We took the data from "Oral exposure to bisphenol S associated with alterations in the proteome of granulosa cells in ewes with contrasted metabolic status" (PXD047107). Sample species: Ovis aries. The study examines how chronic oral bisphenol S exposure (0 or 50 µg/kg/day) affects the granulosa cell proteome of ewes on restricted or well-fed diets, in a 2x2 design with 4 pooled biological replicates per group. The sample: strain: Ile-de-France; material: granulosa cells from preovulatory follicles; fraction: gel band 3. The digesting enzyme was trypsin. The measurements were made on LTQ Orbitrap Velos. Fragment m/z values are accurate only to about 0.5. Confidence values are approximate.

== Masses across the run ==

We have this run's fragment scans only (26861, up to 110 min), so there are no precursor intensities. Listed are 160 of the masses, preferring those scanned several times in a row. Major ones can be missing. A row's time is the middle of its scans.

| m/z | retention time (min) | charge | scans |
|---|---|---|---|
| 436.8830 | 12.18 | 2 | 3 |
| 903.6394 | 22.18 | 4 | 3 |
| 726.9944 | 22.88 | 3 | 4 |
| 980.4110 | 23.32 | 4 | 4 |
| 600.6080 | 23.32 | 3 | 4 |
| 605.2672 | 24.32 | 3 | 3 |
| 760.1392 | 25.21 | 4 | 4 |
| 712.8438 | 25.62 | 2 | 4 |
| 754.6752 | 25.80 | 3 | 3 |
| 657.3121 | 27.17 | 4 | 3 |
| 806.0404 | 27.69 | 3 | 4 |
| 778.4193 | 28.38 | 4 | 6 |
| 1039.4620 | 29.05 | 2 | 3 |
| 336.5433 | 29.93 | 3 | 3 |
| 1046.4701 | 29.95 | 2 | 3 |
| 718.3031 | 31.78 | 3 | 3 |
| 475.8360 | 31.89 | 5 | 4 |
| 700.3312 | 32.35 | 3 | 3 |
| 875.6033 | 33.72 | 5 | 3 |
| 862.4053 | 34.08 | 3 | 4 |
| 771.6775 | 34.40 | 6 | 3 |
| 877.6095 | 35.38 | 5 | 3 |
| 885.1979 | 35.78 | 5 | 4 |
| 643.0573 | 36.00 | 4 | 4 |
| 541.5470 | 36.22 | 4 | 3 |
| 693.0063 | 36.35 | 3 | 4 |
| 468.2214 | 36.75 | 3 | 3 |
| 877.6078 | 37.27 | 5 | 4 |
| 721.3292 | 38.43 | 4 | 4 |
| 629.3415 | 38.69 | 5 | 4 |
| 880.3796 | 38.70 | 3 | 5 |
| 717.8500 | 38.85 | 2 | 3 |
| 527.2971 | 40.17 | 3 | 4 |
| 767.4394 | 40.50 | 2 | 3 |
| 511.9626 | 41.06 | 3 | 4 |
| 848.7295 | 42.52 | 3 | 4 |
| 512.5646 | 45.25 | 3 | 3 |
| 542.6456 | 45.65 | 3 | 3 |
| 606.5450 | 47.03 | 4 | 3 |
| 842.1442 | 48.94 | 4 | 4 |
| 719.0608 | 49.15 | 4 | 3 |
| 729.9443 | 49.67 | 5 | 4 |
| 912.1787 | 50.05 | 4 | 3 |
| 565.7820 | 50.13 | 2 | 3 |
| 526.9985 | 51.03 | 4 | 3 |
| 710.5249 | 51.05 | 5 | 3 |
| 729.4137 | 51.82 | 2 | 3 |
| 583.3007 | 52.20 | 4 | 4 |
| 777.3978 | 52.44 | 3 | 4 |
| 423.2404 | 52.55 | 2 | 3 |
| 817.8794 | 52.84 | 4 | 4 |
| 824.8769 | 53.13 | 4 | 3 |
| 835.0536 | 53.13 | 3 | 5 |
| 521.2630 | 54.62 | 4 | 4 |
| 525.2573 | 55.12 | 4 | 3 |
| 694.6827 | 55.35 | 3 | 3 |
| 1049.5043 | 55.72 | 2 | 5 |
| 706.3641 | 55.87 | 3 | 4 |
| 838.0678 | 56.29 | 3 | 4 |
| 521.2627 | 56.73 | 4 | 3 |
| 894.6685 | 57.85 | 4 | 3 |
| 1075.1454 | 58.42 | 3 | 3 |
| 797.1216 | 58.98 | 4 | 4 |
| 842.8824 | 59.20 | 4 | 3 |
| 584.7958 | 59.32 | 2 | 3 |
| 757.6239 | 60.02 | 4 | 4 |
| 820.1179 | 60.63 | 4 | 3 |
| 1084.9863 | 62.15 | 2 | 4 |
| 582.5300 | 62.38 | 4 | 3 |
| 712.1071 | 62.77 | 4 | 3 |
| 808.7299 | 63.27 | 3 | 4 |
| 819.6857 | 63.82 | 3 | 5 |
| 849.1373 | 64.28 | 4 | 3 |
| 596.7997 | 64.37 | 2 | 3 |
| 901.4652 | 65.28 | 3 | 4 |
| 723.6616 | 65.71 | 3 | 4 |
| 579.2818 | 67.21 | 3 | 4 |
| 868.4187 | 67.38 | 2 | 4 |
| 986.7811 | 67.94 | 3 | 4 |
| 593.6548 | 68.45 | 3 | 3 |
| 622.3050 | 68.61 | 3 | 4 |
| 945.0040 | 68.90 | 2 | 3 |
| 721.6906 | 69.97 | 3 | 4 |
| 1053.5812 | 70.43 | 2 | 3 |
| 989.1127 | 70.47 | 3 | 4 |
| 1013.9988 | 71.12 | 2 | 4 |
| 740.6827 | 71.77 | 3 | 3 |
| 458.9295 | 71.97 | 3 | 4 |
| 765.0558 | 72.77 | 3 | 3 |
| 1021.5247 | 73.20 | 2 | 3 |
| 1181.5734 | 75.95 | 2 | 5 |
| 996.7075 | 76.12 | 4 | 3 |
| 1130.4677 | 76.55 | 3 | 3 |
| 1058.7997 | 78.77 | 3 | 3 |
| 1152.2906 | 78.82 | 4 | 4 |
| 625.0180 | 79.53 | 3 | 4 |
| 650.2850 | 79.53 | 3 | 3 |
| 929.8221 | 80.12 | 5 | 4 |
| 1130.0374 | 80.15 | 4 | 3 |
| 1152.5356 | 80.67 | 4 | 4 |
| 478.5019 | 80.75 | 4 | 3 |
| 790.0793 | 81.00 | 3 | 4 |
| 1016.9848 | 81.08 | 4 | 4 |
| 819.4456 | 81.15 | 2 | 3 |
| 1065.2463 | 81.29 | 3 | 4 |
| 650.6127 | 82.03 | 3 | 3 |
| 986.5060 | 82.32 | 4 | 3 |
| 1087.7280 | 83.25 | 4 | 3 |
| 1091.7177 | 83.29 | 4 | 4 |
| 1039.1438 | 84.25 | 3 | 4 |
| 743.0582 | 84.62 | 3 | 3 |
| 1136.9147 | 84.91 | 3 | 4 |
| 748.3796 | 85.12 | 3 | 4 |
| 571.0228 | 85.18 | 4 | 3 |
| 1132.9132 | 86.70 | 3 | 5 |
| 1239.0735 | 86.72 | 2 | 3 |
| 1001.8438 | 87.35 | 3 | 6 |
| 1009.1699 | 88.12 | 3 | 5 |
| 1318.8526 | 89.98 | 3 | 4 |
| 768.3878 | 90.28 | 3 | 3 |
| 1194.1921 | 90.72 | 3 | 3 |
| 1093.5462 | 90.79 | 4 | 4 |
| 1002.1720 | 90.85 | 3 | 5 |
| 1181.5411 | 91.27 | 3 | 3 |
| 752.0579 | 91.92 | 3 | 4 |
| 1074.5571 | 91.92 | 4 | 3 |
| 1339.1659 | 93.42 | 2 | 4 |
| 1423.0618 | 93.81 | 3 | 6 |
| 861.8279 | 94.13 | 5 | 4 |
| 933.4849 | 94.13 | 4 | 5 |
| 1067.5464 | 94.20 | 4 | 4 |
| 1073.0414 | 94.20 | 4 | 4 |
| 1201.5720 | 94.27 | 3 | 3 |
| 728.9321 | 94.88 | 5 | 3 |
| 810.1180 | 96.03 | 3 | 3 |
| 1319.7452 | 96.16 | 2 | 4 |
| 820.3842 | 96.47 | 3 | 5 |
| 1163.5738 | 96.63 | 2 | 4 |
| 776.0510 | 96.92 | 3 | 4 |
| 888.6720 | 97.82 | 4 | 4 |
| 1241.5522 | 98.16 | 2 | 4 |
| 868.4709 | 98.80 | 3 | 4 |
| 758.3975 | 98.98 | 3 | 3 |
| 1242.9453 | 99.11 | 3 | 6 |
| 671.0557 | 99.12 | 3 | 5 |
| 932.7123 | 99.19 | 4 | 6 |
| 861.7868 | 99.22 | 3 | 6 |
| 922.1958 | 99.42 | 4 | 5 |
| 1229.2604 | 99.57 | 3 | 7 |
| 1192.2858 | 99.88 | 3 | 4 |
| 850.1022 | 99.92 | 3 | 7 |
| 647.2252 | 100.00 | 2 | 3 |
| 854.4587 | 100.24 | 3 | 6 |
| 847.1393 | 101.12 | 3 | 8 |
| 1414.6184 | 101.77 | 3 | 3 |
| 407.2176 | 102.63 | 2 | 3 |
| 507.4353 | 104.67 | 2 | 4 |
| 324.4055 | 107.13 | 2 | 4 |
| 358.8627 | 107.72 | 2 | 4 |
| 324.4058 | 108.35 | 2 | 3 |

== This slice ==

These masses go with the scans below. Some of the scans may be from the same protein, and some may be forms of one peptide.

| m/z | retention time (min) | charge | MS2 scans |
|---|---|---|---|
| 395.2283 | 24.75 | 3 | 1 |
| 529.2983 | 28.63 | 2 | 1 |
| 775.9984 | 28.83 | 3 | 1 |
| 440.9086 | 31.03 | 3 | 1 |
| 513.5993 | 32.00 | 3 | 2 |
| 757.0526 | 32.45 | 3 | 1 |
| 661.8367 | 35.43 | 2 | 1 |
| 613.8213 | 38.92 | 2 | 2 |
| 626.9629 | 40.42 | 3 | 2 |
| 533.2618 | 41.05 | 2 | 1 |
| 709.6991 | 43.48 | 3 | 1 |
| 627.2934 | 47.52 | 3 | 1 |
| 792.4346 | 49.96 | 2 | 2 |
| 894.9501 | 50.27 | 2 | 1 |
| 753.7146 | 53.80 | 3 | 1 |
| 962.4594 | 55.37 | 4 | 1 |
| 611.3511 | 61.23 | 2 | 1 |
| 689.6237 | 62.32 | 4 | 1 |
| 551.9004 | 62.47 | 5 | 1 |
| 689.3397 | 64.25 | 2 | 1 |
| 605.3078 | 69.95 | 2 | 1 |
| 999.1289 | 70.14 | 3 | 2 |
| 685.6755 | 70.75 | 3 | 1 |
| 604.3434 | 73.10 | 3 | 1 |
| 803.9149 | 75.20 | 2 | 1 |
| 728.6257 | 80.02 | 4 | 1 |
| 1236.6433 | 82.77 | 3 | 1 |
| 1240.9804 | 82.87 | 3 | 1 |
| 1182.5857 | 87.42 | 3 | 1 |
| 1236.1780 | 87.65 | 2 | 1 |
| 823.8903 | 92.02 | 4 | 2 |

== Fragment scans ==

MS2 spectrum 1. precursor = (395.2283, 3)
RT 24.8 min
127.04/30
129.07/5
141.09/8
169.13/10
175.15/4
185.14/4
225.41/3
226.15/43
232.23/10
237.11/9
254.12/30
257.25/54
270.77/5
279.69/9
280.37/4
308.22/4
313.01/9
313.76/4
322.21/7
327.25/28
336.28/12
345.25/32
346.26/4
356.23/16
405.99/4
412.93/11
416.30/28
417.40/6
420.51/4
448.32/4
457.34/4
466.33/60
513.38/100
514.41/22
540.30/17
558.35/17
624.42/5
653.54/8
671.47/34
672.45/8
Match: VHHPSLPALGR
Certainty: confident
Ion assignments: y1 175.15 | y2 232.23 | b2 237.11 | y5(2+) 257.25 | b5-H2O(2+) 270.77 | b5(2+) 279.69 | y3-H2O or b6-H2O(2+) 327.25 | b6(2+) 336.28 | y3 345.25 | b3-H2O 356.23 | y8(2+) 405.99 | y4 416.30 | y4 M+1 417.40 | b8(2+) 420.51 | y5 513.38 | y5 M+1 514.41 | b5-H2O 540.30 | b5 558.35 | b6 671.47 | b6 M+1 672.45

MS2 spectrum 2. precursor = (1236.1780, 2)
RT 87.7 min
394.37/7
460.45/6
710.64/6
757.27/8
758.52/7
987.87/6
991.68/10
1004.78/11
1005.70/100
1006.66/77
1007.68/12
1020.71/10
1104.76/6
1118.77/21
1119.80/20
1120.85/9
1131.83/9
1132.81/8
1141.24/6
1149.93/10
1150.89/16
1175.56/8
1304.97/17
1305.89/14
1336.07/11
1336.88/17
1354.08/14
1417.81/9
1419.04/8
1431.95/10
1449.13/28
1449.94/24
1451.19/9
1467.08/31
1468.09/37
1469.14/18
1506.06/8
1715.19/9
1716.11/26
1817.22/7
Match: DVVLTQTPLSLSVIPGGTVSISC[+57.0215]K
Certainty: probable
Ion assignments: y3 394.37 | y10-H2O 987.87 | y10 1005.70 | y10 M+1 1006.66 | y11 1118.77 | b11-H2O 1149.93 | b11-NH3 1150.89 | y13 1304.97 | y13 M+1 1305.89 | b13-H2O 1336.07 | b13-NH3 1336.88 | b13 1354.08 | y14 1417.81 | b14-H2O 1449.13 | b14-H2O M+1 1449.94 | b14 1467.08 | y17 1715.19

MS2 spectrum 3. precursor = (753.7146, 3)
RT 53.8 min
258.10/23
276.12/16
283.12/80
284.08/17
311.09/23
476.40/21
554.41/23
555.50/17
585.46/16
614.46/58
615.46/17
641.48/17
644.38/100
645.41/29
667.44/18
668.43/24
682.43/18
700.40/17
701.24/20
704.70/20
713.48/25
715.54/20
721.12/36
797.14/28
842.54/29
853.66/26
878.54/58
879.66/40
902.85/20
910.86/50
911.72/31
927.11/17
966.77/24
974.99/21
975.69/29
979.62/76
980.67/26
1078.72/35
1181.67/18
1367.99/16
Match: FYQDLKDRDVTFSPASIEK
Certainty: confident
Ion assignments: y2-H2O 258.10 | y2 276.12 | a2 283.12 | b2 311.09 | y4 476.40 | b4 554.41 | y6 644.38 | y6 M+1 645.41 | b5 667.44 | b11-H2O(2+) 682.43 | y7-H2O 713.48 | y14(2+) 797.14 | y15(2+) 853.66 | y8 878.54 | y8 M+1 879.66 | y16(2+) 910.86 | b16-H2O(2+) 927.11 | y17(2+) 974.99 | y9 979.62 | y9 M+1 980.67 | y10 1078.72 | b9 1181.67

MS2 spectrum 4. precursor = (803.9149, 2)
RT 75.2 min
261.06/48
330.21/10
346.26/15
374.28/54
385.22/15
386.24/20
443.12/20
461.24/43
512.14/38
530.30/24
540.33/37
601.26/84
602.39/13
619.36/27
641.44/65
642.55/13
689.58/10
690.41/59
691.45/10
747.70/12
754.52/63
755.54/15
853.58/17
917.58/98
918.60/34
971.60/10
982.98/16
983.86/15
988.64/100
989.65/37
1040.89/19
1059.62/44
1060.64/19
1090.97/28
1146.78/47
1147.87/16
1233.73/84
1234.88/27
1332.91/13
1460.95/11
Match: [+42.0106]-AFLSSAAYLTHQQK
Certainty: confident
Ion assignments: b2 261.06 | a3 346.26 | b3 374.28 | y3-H2O 385.22 | y3-NH3 386.24 | b4 461.24 | b5-H2O 530.30 | y4 540.33 | b6 619.36 | y5 641.44 | y5 M+1 642.55 | b7 690.41 | b7 M+1 691.45 | y13(2+) 747.70 | y6 754.52 | y6 M+1 755.54 | b8 853.58 | y7 917.58 | y7 M+1 918.60 | y8-NH3 971.60 | y8 988.64 | y8 M+1 989.65 | y9 1059.62 | y9 M+1 1060.64 | y10 1146.78 | y10 M+1 1147.87 | y11 1233.73 | y11 M+1 1234.88

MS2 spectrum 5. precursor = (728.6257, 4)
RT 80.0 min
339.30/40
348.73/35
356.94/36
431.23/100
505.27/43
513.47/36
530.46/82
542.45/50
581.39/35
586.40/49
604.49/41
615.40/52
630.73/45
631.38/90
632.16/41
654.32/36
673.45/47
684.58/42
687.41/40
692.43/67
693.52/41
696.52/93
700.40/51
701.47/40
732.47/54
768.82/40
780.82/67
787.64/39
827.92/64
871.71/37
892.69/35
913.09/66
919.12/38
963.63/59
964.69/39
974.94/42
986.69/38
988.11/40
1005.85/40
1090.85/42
Match: unassigned

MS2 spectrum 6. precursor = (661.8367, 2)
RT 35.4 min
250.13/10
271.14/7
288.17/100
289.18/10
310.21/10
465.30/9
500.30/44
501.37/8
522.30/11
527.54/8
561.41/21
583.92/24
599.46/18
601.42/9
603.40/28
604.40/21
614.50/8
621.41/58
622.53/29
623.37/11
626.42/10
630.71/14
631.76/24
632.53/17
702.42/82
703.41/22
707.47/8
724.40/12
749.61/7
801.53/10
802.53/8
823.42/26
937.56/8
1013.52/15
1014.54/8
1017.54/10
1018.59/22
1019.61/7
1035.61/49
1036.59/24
Match: TRLESDVPDLR, carrying a sodium ion in place of a proton (+21.982 Da) at an undetermined site
Certainty: possible
Ion assignments: y2-NH3 271.14 | y2 288.17 | b4 500.30 | b4 M+1 501.37 | y4 522.30 | y5-H2O 603.40 | y5 621.41 | y5 M+1 622.53 | b6 702.42 | b6 M+1 703.41 | b7 801.53 | y7 823.42 | b9-H2O 1017.54 | b9-NH3 1018.59 | b9-NH3 M+1 1019.61 | b9 1035.61 | b9 M+1 1036.59

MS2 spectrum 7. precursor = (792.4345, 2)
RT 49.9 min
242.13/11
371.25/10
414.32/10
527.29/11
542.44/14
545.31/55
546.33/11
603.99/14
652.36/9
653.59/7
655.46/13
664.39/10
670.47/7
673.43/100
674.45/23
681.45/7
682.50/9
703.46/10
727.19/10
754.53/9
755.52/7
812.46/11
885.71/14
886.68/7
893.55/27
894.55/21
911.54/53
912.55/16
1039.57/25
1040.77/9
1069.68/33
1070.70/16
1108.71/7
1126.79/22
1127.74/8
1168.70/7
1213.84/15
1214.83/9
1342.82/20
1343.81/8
Match: LQESGPSLVKPSQTL
Certainty: confident
Ion assignments: b2 242.13 | b3 371.25 | y5-H2O 527.29 | y5 545.31 | y5 M+1 546.33 | y6-H2O 655.46 | y6 673.43 | y6 M+1 674.45 | b7-H2O 681.45 | b14(2+) or y14-H2O(2+) 727.19 | y7-H2O 754.53 | b8 812.46 | y8 885.71 | y8 M+1 886.68 | b9-H2O 893.55 | b9 911.54 | b9 M+1 912.55 | b10 1039.57 | b10 M+1 1040.77 | y10 1069.68 | y10 M+1 1070.70 | y11 1126.79 | y11 M+1 1127.74 | y12 1213.84 | y12 M+1 1214.83 | y13 1342.82 | y13 M+1 1343.81

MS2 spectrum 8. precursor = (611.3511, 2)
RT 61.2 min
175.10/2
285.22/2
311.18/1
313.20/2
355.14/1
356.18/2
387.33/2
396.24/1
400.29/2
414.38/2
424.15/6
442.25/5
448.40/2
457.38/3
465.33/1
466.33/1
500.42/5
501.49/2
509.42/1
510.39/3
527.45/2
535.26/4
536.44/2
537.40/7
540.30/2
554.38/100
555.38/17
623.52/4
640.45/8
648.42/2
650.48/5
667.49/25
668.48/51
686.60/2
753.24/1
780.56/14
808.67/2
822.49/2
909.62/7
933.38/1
Match: AGALELLPGGPAR
Certainty: confident
Ion assignments: a4 285.22 | y4 400.29 | b5-H2O 424.15 | b5 442.25 | y5 457.38 | a6 527.45 | y6 554.38 | a7 640.45 | y7 667.49 | b7 668.48 | y8 780.56 | y9 909.62

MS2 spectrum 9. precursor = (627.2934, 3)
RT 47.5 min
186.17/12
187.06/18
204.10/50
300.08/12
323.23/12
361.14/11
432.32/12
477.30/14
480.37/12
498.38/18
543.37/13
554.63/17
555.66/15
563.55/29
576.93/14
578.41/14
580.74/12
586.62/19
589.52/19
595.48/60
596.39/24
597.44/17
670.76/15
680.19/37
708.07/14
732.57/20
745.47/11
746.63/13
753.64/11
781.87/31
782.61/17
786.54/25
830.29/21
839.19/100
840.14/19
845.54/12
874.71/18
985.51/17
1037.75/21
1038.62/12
Match: N[+0.9840]SDGFFTHKLHEFDGK
Certainty: probable
Ion assignments: b2-NH3 or y2-H2O 186.17 | y2 204.10 | y5-NH3 578.41 | y5 595.48 | y5 M+1 596.39 | y11(2+) 680.19 | b12(2+) 708.07 | y6 732.57 | y12(2+) 753.64 | b14(2+) 839.19 | y7 845.54

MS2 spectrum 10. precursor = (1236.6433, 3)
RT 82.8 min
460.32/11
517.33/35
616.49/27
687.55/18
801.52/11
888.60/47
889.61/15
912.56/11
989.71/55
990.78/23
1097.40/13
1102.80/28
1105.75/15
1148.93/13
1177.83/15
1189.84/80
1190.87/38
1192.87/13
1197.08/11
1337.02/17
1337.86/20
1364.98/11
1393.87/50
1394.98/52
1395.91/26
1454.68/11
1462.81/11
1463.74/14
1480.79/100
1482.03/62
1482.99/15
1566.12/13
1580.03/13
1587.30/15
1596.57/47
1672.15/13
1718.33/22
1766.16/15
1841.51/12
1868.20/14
Match: LQESGPSLVKPSQTLSLTC[+57.0215]TVSGFSLTSNAVGWVR picked at isotope +1
Certainty: probable
Ion assignments: y3 460.32 | y4 517.33 | y5 616.49 | y6 687.55 | y7 801.52 | y8 888.60 | y8 M+1 889.61 | y9 989.71 | y9 M+1 990.78 | y10 1102.80 | b22-H2O(2+) 1148.93 | y11 1189.84 | y11 M+1 1190.87 | y12 1337.02 | y13 1393.87 | y13 M+1 1394.98 | y14-H2O 1462.81 | y14-NH3 1463.74 | y14 1480.79 | b15 1566.12 | y15 1580.03 | b31-H2O(2+) or b31-NH3(2+) 1587.30 | b17 1766.16

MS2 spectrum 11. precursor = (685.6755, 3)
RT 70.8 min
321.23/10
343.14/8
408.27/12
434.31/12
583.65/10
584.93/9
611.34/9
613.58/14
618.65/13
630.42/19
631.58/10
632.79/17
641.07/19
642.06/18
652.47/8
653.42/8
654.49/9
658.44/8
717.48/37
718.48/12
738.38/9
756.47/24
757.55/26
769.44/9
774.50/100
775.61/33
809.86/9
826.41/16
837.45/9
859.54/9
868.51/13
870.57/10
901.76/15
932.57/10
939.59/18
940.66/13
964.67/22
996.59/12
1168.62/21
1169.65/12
Match: HSSWGDVGLGDGLGSPVLSSK
Certainty: confident
Ion assignments: y3 321.23 | y4 434.31 | b12(2+) 584.93 | y6 630.42 | y6 M+1 631.58 | y7 717.48 | y7 M+1 718.48 | y8-H2O 756.47 | b7 769.44 | y8 774.50 | y8 M+1 775.61 | b8 826.41 | y9-NH3 870.57 | b9 939.59 | b9 M+1 940.66 | b10 996.59 | b12 1168.62 | b12 M+1 1169.65

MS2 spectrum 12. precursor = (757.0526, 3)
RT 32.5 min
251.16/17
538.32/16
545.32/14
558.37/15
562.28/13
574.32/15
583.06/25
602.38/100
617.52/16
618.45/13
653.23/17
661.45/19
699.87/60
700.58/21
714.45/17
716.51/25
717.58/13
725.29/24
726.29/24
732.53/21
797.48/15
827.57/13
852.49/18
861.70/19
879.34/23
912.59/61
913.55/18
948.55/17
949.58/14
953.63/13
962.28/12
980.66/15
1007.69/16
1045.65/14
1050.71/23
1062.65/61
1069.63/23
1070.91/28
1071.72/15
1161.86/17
Match: KTC[+57.0215]TAVAFTQVNSEDKSALAK
Certainty: confident
Ion assignments: b5-NH3 545.32 | b5 562.28 | y6 617.52 | b6 or b12(2+) 661.45 | y7 732.53 | y8 861.70 | y9 948.55 | b9 980.66 | y10-NH3 1045.65 | y10 1062.65 | y11 1161.86

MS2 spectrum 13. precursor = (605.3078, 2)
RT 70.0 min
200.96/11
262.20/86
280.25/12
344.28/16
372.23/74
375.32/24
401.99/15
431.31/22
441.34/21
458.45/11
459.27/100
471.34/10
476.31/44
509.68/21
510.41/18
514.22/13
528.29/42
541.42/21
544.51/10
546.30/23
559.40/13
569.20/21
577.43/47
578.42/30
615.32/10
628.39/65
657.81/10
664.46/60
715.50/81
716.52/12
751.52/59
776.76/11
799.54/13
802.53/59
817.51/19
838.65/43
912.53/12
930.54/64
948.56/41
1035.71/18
Match: [-17.0265]-QFLSSSTTISR
Certainty: confident
Ion assignments: y2 262.20 | y5-H2O(2+) 280.25 | a3 344.28 | b3 372.23 | y3 375.32 | a4 431.31 | b4-H2O 441.34 | y4-H2O 458.45 | b4 459.27 | y4 or y9(2+) 476.31 | b5-H2O 528.29 | b5 546.30 | y5-H2O 559.40 | y5 577.43 | b6-H2O 615.32 | y6 664.46 | y7 751.52 | b8-H2O 817.51 | y8 838.65 | b9-H2O 930.54 | b9 948.56 | b10 1035.71

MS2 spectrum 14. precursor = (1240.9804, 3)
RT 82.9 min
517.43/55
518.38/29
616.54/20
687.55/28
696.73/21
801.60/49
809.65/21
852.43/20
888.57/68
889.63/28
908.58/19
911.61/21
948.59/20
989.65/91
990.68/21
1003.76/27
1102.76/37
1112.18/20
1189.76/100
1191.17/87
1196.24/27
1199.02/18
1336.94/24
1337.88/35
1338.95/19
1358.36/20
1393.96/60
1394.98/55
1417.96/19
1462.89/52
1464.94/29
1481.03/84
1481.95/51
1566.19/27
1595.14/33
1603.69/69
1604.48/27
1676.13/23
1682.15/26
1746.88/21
Match: LQESGPSLVKPSQTLSLTC[+71.0371]TVSGFSLTSNAVGWVR
Certainty: unlikely
Ion assignments: y4 517.43 | y5 616.54 | y6 687.55 | y7 801.60 | y8 888.57 | y8 M+1 889.63 | b9 911.61 | y9 989.65 | y9 M+1 990.68 | y10 1102.76 | y11 1189.76 | y12 1336.94 | y13 1393.96 | y13 M+1 1394.98 | y14-H2O 1462.89 | y14 1481.03 | y14 M+1 1481.95 | y32(2+) 1676.13

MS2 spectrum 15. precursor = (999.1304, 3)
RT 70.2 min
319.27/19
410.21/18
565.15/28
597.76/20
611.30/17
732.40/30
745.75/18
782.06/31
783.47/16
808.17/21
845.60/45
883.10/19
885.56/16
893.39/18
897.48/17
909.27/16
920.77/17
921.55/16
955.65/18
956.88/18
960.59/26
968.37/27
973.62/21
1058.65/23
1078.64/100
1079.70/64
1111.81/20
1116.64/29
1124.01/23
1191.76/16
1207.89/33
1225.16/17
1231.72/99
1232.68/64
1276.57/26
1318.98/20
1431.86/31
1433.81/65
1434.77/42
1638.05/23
Match: GNLEDFFHRN[+0.9840]SDGFFTHKLHEFDGK
Certainty: possible
Lower-ranked matches: GN[+0.9840]LEDFFHRNSDGFFTHKLHEFDGK (unlikely)
Ion assignments (best match): y3 319.27 | y6 732.40 | y13(2+) 782.06 | y7 845.60 | y15(2+) 883.10 | y8-H2O 955.65 | b8 960.59 | y8 973.62 | b9 1116.64 | b10 1231.72 | b10 M+1 1232.68 | b12 1433.81 | b12 M+1 1434.77

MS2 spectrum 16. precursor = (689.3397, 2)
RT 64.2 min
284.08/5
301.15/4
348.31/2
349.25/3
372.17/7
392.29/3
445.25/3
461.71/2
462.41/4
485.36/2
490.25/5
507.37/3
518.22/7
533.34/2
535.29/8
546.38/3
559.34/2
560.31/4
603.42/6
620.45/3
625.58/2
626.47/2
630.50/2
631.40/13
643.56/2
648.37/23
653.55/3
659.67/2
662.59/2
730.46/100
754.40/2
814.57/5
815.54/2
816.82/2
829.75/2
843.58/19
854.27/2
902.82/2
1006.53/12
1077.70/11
Match: WNAYIPLQC[+57.0215]GR
Certainty: confident
Ion assignments: b2-NH3 284.08 | b2 301.15 | b3 372.17 | y3 392.29 | a4 507.37 | b4-NH3 518.22 | b4 535.29 | a5 620.45 | b5-H2O 630.50 | b5-NH3 631.40 | b5 648.37 | y6 730.46 | y7 843.58 | y8 1006.53 | y9 1077.70

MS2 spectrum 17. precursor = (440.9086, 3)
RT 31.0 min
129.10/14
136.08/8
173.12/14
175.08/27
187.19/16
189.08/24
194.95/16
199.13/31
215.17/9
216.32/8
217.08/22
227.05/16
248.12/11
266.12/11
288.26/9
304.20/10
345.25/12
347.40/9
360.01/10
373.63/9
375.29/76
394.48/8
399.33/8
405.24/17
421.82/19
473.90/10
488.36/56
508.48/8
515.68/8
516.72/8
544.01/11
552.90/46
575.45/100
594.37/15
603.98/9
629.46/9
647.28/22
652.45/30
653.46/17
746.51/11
Match: DTSKSQVSLSLR
Certainty: confident
Ion assignments: y1 175.08 | a2 189.08 | b2-H2O 199.13 | b2 217.08 | y2 288.26 | b3 304.20 | b7(2+) 373.63 | y3 375.29 | b9(2+) 473.90 | y4 488.36 | b10-H2O(2+) 508.48 | y10(2+) 552.90 | y5 575.45 | b6 647.28 | b7 746.51

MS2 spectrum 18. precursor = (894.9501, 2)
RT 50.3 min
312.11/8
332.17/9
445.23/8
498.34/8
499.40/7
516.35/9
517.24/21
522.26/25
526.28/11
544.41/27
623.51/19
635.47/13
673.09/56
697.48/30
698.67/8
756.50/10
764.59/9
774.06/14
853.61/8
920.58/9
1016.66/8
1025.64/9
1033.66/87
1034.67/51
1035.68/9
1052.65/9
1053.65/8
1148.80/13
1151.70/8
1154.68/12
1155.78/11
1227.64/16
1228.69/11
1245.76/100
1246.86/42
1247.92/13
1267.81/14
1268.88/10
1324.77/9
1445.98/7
Match: LESDVPDLREIGSSGSK
Certainty: confident
Ion assignments: b3-H2O 312.11 | b4 445.23 | a5 516.35 | y6 522.26 | b5-H2O 526.28 | b5 544.41 | b6-H2O or y12(2+) 623.51 | y7 635.47 | y13(2+) 673.09 | b13-H2O(2+) 697.48 | b7 756.50 | y8 764.59 | y15(2+) 774.06 | y9 920.58 | y10-NH3 1016.66 | b9 1025.64 | y10 1033.66 | y10 M+1 1034.67 | y11 1148.80 | b10 1154.68 | b10 M+1 1155.78 | y12 1245.76 | y12 M+1 1246.86 | b11 1267.81 | b11 M+1 1268.88 | b12 1324.77

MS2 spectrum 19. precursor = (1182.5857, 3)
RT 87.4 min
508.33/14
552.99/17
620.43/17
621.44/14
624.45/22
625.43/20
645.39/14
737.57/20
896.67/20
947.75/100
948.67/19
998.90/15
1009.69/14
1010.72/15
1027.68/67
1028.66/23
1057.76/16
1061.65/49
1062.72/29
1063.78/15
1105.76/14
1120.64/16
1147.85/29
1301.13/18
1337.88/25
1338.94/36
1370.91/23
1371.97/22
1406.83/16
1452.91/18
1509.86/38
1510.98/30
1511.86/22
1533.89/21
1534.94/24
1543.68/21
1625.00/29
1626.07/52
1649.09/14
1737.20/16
Match: YKLDKESYPVFYLFQDGDFENPILYSGAVK
Certainty: probable
Ion assignments: y6 624.45 | y7 737.57 | y9 947.75 | y9 M+1 948.67 | b8-H2O or y26(3+) 1009.69 | b8 1027.68 | b8 M+1 1028.66 | y10 1061.65 | y10 M+1 1062.72 | y12 1337.88 | b11 1370.91 | b11 M+1 1371.97 | y13 1452.91 | y14 1509.86 | y14 M+1 1510.98 | b12 1533.89 | b25(2+) 1543.68 | y15 1625.00

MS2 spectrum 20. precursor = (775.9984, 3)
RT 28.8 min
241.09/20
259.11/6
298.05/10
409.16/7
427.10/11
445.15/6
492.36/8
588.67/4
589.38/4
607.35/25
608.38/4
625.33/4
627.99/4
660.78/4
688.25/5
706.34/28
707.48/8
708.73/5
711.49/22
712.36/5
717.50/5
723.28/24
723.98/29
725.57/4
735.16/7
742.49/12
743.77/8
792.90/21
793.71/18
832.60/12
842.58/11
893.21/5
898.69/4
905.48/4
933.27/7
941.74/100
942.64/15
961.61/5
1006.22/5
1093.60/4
Match: EGEEPTVYSDEEEPKDESTR
Certainty: confident
Ion assignments: b3-H2O 298.05 | b4-H2O 427.10 | b4 445.15 | y4 492.36 | y5-H2O 589.38 | y5 607.35 | y5 M+1 608.38 | b6-H2O 625.33 | y12(2+) 711.49 | y6-H2O 717.50 | b7 742.49 | y13(2+) 792.90 | y7 832.60 | y14(2+) 842.58 | y15(2+) 893.21 | b8 905.48 | y16(2+) 941.74 | y8 961.61 | y17(2+) 1006.22

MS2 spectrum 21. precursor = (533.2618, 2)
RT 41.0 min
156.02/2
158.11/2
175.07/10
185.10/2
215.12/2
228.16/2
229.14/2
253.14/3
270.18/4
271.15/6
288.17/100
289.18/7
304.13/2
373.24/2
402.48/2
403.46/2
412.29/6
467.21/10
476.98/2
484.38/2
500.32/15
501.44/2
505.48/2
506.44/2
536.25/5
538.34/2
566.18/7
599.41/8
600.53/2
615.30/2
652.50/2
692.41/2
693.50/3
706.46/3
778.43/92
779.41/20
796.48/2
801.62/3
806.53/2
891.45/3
Match: LESDVPDLR + a sodium ion in place of a proton (+21.982 Da) (site open)
Certainty: probable
Ion assignments: y1-NH3 158.11 | y1 175.07 | y2-H2O 270.18 | y2-NH3 271.15 | y2 288.17 | b4 467.21 | y4 500.32 | y4 M+1 501.44 | a5 538.34 | b5 566.18 | y5 599.41 | y5 M+1 600.53 | b7 778.43 | b7 M+1 779.41 | y7 801.62 | b8 891.45

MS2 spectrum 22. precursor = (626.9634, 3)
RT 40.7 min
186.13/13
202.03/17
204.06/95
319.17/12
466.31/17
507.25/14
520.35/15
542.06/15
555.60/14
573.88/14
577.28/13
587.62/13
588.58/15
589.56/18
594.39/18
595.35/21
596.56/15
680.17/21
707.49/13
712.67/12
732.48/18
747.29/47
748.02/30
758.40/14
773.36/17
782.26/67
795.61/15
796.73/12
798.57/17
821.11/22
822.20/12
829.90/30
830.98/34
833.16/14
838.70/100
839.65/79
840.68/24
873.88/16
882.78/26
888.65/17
Compared with scan 9, this peptide measures about 0.99 Da lighter. The peaks in common include that scan's b14(2+), y2, y5, y6 and y11(2+).
Match: NSDGFFTHKLHEFDGK
Certainty: confident
Ion assignments: y2-H2O 186.13 | b2 202.03 | y2 204.06 | y3 319.17 | y4 466.31 | y5-H2O 577.28 | y5 595.35 | y11(2+) 680.17 | b12(2+) 707.49 | y6 732.48 | y13(2+) 782.26 | b14(2+) 838.70

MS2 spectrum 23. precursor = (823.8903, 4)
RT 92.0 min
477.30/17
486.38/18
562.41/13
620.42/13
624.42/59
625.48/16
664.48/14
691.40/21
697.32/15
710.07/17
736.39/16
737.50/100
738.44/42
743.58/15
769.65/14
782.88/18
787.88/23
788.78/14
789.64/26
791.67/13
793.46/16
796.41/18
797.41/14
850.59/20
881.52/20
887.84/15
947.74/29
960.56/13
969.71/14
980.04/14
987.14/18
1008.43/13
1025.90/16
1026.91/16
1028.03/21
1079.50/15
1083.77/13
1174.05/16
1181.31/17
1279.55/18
Match: LDKESYPVFYLFQDGDFENPILYSGAVK with a calcium ion in place of two protons (+37.947 Da) (unlocalised)
Certainty: possible
Ion assignments: b4 486.38 | y6 624.42 | y6 M+1 625.48 | b6 736.39 | y7 737.50 | y7 M+1 738.44 | y8 850.59 | y9 947.74 | y17(2+) or b16-H2O(2+) 969.71 | b9 1079.50 | y20(2+) 1181.31

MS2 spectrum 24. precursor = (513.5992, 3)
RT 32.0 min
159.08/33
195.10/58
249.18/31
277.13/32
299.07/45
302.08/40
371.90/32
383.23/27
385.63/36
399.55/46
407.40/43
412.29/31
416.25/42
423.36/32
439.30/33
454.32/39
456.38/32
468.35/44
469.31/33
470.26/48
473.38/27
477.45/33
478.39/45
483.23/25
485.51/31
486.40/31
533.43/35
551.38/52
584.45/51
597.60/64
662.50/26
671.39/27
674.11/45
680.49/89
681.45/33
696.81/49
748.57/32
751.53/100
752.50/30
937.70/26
Match: ETDKKWAEQYLK
Certainty: confident
Ion assignments: imm. W 159.08 | y3 423.36 | y8(2+) or y4-H2O 533.43 | y4 551.38 | y9(2+) 597.60 | y5-H2O 662.50 | y5 680.49 | y5 M+1 681.45 | y6 751.53 | y6 M+1 752.50 | y7 937.70

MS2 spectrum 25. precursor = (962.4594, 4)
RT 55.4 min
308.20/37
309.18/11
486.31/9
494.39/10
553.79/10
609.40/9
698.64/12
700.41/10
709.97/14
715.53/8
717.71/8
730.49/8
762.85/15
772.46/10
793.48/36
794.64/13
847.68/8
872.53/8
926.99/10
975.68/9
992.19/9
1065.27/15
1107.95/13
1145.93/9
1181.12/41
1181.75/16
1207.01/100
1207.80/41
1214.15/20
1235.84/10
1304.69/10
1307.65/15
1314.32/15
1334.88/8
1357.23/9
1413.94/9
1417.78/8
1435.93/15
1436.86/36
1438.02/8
Match: AHVPSGPFPDTESLPTSETGNSDVSRHESLGSPIGER
Certainty: probable
Ion assignments: b3 308.20 | b11(2+) 553.79 | y20(3+) 709.97 | y7 715.53 | b8 793.48 | b8 M+1 794.64 | b9-H2O 872.53 | y21(2+) 1107.95 | y11 1181.75 | y23(2+) 1207.01 | b12 1235.84 | b13-H2O 1304.69 | b14-H2O 1417.78 | b14 1435.93

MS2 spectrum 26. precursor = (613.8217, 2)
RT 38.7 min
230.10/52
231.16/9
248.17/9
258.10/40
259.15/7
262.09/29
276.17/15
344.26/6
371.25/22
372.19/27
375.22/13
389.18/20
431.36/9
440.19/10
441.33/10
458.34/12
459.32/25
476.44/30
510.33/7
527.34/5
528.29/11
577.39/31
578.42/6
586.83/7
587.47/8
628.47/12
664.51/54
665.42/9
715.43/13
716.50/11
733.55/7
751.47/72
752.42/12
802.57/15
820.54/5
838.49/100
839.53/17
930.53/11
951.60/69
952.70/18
Compared with scan 13, the neutral mass is about 17.03 Da heavier. Recurring here: scan 13's y2, y3, y5, y6, y7 and y8. Shifted by that mass: scan 13's b3 to 389.18.
Match: QFLSSSTTISR
Certainty: confident
Ion assignments: a2 248.17 | b2-H2O 258.10 | y2 262.09 | b2 276.17 | b3-H2O 371.25 | b3-NH3 372.19 | y3 375.22 | b3 389.18 | b4-H2O or y4-H2O 458.34 | b4-NH3 or y4-NH3 459.32 | y4 or b4 476.44 | y5 577.39 | y5 M+1 578.42 | y6 664.51 | y6 M+1 665.42 | y7 751.47 | y7 M+1 752.42 | y8-H2O 820.54 | y8 838.49 | y8 M+1 839.53 | y9 951.60 | y9 M+1 952.70

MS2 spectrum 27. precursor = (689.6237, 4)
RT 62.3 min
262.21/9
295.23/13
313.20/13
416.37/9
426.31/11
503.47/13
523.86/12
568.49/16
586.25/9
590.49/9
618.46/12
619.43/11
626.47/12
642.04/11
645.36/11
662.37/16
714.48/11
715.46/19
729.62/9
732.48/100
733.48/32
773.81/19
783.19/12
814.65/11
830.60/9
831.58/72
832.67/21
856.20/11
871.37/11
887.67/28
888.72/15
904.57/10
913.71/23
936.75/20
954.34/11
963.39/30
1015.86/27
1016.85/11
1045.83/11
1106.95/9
Match: IIRPFFLKHESQVDDVVNDLKDK
Certainty: probable
Ion assignments: y2 262.21 | y7(2+) 416.37 | y4 503.47 | y5 618.46 | y6-H2O 714.48 | y6-NH3 715.46 | y6 732.48 | y6 M+1 733.48 | y7 831.58 | y7 M+1 832.67 | b14(2+) 856.20 | y15(2+) 871.37 | b7 887.67 | b7 M+1 888.72 | b15-H2O(2+) 904.57 | b15(2+) 913.71 | b16-H2O(2+) 954.34 | b16(2+) 963.39 | b8 1015.86 | b8 M+1 1016.85

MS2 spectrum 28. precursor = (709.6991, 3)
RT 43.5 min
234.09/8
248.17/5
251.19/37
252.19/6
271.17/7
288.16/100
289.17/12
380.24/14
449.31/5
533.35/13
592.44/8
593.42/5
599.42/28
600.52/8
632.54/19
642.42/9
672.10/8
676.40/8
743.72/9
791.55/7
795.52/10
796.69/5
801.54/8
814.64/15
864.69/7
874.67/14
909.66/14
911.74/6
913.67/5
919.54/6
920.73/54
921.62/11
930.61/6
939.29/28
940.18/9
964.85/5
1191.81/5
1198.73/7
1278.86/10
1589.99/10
Relative to scan 21, the neutral mass is about 1061.57 Da heavier. Recurring here: scan 21's y2, y5 and y7.
Match: LHEFDGKTRLESDVPDLR
Certainty: confident
Ion assignments: b2 251.19 | y2-NH3 271.17 | y2 288.16 | b3 380.24 | y5 599.42 | b5 642.42 | y17(3+) 672.10 | y13(2+) 743.72 | y7 801.54 | b14(2+) 814.64 | y15(2+) 874.67 | y8-NH3 913.67 | b16(2+) 920.73 | y16(2+) 939.29

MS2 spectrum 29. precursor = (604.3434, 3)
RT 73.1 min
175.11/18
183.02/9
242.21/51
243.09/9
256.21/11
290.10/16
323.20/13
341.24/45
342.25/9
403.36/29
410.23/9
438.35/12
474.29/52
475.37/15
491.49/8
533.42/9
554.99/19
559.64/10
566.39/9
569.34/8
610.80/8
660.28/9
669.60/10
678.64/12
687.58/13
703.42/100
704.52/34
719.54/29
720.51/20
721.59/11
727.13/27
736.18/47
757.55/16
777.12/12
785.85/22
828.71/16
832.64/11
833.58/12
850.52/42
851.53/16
Match: LKVPPAINQFTQALDR
Certainty: confident
Ion assignments: y1 175.11 | b2 242.21 | y2 290.10 | b3-H2O 323.20 | b3 341.24 | y3 403.36 | b4 438.35 | y4 474.29 | y4 M+1 475.37 | b10(2+) 554.99 | b12(2+) 669.60 | y12(2+) 687.58 | y6 703.42 | y6 M+1 704.52 | b7 719.54 | y13(2+) 736.18 | b8 833.58 | y7 850.52 | y7 M+1 851.53

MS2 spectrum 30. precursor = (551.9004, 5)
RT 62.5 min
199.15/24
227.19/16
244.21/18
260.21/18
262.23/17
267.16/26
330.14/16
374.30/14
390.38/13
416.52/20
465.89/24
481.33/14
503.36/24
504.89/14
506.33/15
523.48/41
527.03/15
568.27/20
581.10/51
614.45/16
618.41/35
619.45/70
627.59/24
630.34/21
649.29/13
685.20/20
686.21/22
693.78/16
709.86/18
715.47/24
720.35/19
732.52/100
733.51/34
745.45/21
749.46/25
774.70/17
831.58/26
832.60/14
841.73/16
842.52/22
Same neutral mass as scan 27, in a different charge state and at about the same time. Recurring here: scan 27's y2, y4, y5, y6, y7 and y7(2+).
Match: IIRPFFLKHESQVDDVVNDLKDK
Certainty: confident
Ion assignments: b2 227.19 | y2-H2O 244.21 | y2 262.23 | y3 390.38 | y7(2+) 416.52 | y8(2+) 465.89 | y4 503.36 | y9(2+) 523.48 | y15(3+) or y10(2+) 581.10 | y5 618.41 | b5 627.59 | y11(2+) 630.34 | b11(2+) 685.20 | y6-NH3 715.47 | y6 732.52 | y6 M+1 733.51 | b6 774.70 | y7 831.58 | y7 M+1 832.60

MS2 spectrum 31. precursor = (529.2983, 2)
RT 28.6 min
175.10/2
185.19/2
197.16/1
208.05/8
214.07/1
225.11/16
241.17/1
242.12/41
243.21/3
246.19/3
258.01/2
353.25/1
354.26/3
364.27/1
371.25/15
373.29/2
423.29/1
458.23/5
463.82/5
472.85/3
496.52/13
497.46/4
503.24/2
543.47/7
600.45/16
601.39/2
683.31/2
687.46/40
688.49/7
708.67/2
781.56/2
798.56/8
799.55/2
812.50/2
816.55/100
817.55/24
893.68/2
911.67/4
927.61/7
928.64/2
Against scan 7, the neutral mass is about 526.27 Da lighter. Recurring here: that scan's b2, b3, b8 and b9. Moved by the same mass: scan 7's y10 to 543.47 (y5 here), y11 to 600.45 (y6 here), y12 to 687.46 (y7 here), y13 to 816.55 (y8 here).
Match: LQESGPSLVK
Certainty: confident
Ion assignments: b2-NH3 225.11 | b2 242.12 | y2 246.19 | b3-H2O 353.25 | b3-NH3 354.26 | b3 371.25 | b4 458.23 | y9-H2O(2+) 463.82 | y9(2+) 472.85 | y5 543.47 | y6 600.45 | y6 M+1 601.39 | y7 687.46 | y7 M+1 688.49 | y8-H2O 798.56 | b8 812.50 | y8 816.55 | y8 M+1 817.55 | b9 911.67 | y9-NH3 927.61 | y9-NH3 M+1 928.64

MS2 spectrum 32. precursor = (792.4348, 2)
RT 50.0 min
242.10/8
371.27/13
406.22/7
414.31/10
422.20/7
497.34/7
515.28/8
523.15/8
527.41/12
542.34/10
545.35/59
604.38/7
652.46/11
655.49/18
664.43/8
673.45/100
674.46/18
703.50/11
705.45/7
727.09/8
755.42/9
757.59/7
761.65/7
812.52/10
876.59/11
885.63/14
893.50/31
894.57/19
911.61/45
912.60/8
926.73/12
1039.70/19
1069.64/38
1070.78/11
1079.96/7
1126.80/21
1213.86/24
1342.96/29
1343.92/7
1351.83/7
Same precursor as scan 7 and at about the same time. The peaks in common include that scan's b10, y5, y6, y8, y10, y11, y12 and y13.
Match: LQESGPSLVKPSQTL
Certainty: confident
Ion assignments: b2 242.10 | b3 371.27 | b5-H2O 497.34 | b5 515.28 | y5-H2O 527.41 | y5 545.35 | y6-H2O 655.49 | y6 673.45 | y6 M+1 674.46 | b8 812.52 | y8 885.63 | b9-H2O 893.50 | b9 911.61 | b9 M+1 912.60 | b10 1039.70 | y10 1069.64 | y10 M+1 1070.78 | y11 1126.80 | y12 1213.86 | y13 1342.96 | y13 M+1 1343.92 | b13 1351.83

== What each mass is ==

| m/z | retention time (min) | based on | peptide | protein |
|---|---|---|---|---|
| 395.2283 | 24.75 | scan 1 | VHHPSLPALGR | TAPBP |
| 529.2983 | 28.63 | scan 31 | LQESGPSLVK | Uncharacterized protein (A0AC11EC86) |
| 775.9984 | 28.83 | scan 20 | EGEEPTVYSDEEEPKDESTR | Membrane-associated progesterone receptor component 1 (A0A6P9FRJ1) |
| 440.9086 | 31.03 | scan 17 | DTSKSQVSLSLR | a variant or close relative of Uncharacterized protein (A0AC11EC86) |
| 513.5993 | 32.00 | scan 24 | ETDKKWAEQYLK | ERP29 |
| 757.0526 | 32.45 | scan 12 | KTC[+57.0215]TAVAFTQVNSEDKSALAK | RPL7A |
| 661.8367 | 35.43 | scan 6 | TRLESDVPDLR + a sodium ion in place of a proton (+21.982 Da) (site open) (only a guess) | FGA, if the peptide is right |
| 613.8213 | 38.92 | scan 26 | QFLSSSTTISR | FGA |
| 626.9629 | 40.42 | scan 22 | NSDGFFTHKLHEFDGK | FGA |
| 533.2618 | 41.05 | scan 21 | LESDVPDLR + a sodium ion in place of a proton (+21.982 Da) (site open) | FGA |
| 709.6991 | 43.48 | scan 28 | LHEFDGKTRLESDVPDLR | FGA |
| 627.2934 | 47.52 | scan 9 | N[+0.9840]SDGFFTHKLHEFDGK | FGA |
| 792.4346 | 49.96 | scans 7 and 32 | LQESGPSLVKPSQTL | Uncharacterized protein (A0AC11EC86) |
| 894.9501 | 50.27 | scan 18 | LESDVPDLREIGSSGSK | FGA |
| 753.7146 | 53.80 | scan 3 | FYQDLKDRDVTFSPASIEK | MANF |
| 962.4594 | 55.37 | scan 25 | AHVPSGPFPDTESLPTSETGNSDVSRHESLGSPIGER | STBD1 |
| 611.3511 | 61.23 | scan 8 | AGALELLPGGPAR | CCAAT/enhancer-binding protein (A0A6P7EDV0) |
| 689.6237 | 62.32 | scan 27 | IIRPFFLKHESQVDDVVNDLKDK | REEP5 |
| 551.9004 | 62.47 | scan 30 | IIRPFFLKHESQVDDVVNDLKDK | REEP5 |
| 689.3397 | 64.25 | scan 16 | WNAYIPLQC[+57.0215]GR | STBD1 |
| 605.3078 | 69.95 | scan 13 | [-17.0265]-QFLSSSTTISR | FGA |
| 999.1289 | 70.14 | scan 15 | GNLEDFFHRN[+0.9840]SDGFFTHKLHEFDGK (only a guess) | FGA, if the peptide is right |
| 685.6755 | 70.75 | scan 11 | HSSWGDVGLGDGLGSPVLSSK | STBD1 |
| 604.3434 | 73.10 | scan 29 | LKVPPAINQFTQALDR | RPL7A |
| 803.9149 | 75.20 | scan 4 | [+42.0106]-AFLSSAAYLTHQQK | NDUFB9 |
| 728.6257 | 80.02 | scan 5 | no label | - |
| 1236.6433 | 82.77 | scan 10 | LQESGPSLVKPSQTLSLTC[+57.0215]TVSGFSLTSNAVGWVR picked at isotope +1 | Uncharacterized protein (A0AC11EC86) |
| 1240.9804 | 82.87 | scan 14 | LQESGPSLVKPSQTLSLTC[+71.0371]TVSGFSLTSNAVGWVR (only a guess) | Uncharacterized protein (A0AC11EC86), if the peptide is right |
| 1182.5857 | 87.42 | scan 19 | YKLDKESYPVFYLFQDGDFENPILYSGAVK | ERP29 |
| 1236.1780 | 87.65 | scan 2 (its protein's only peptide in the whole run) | DVVLTQTPLSLSVIPGGTVSISC[+57.0215]K | Ig-like domain-containing protein (A0A836A713) (rests on one peptide) |
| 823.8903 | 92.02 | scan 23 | LDKESYPVFYLFQDGDFENPILYSGAVK + a calcium ion in place of two protons (+37.947 Da) (site open) (only a guess) | ERP29, if the peptide is right |

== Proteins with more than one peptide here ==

- Scans 7, 10, 17, 31 and 32: 4 peptides of Uncharacterized protein (A0AC11EC86) or of its close relatives. Scan 14 may belong here too.
- Scans 9, 13, 18, 21, 22, 26 and 28: 5 peptides of Fibrinogen alpha chain (FGA, A0AC11E6W8). These scans cover residues 536-570 and 577-587 of its 864 residues. Scans 6 and 15 may belong here too.
- Scans 11, 16 and 25: 3 peptides of Starch binding domain 1 (STBD1, A0AC11DRJ4). These scans cover residues 107-143, 198-218 and 269-279 of its 334 residues.
- Scans 12 and 29: 2 peptides of Ribosomal protein L7a (RPL7A, A0AC11EDA6). These scans cover residues 136-151 and 259-279 of its 328 residues.
- Scans 19 and 24: 2 peptides of Endoplasmic reticulum protein 29 (ERP29, A0AC11DXP0). These scans cover residues 228-257 and 313-324 of its 381 residues. Scan 23 may belong here too.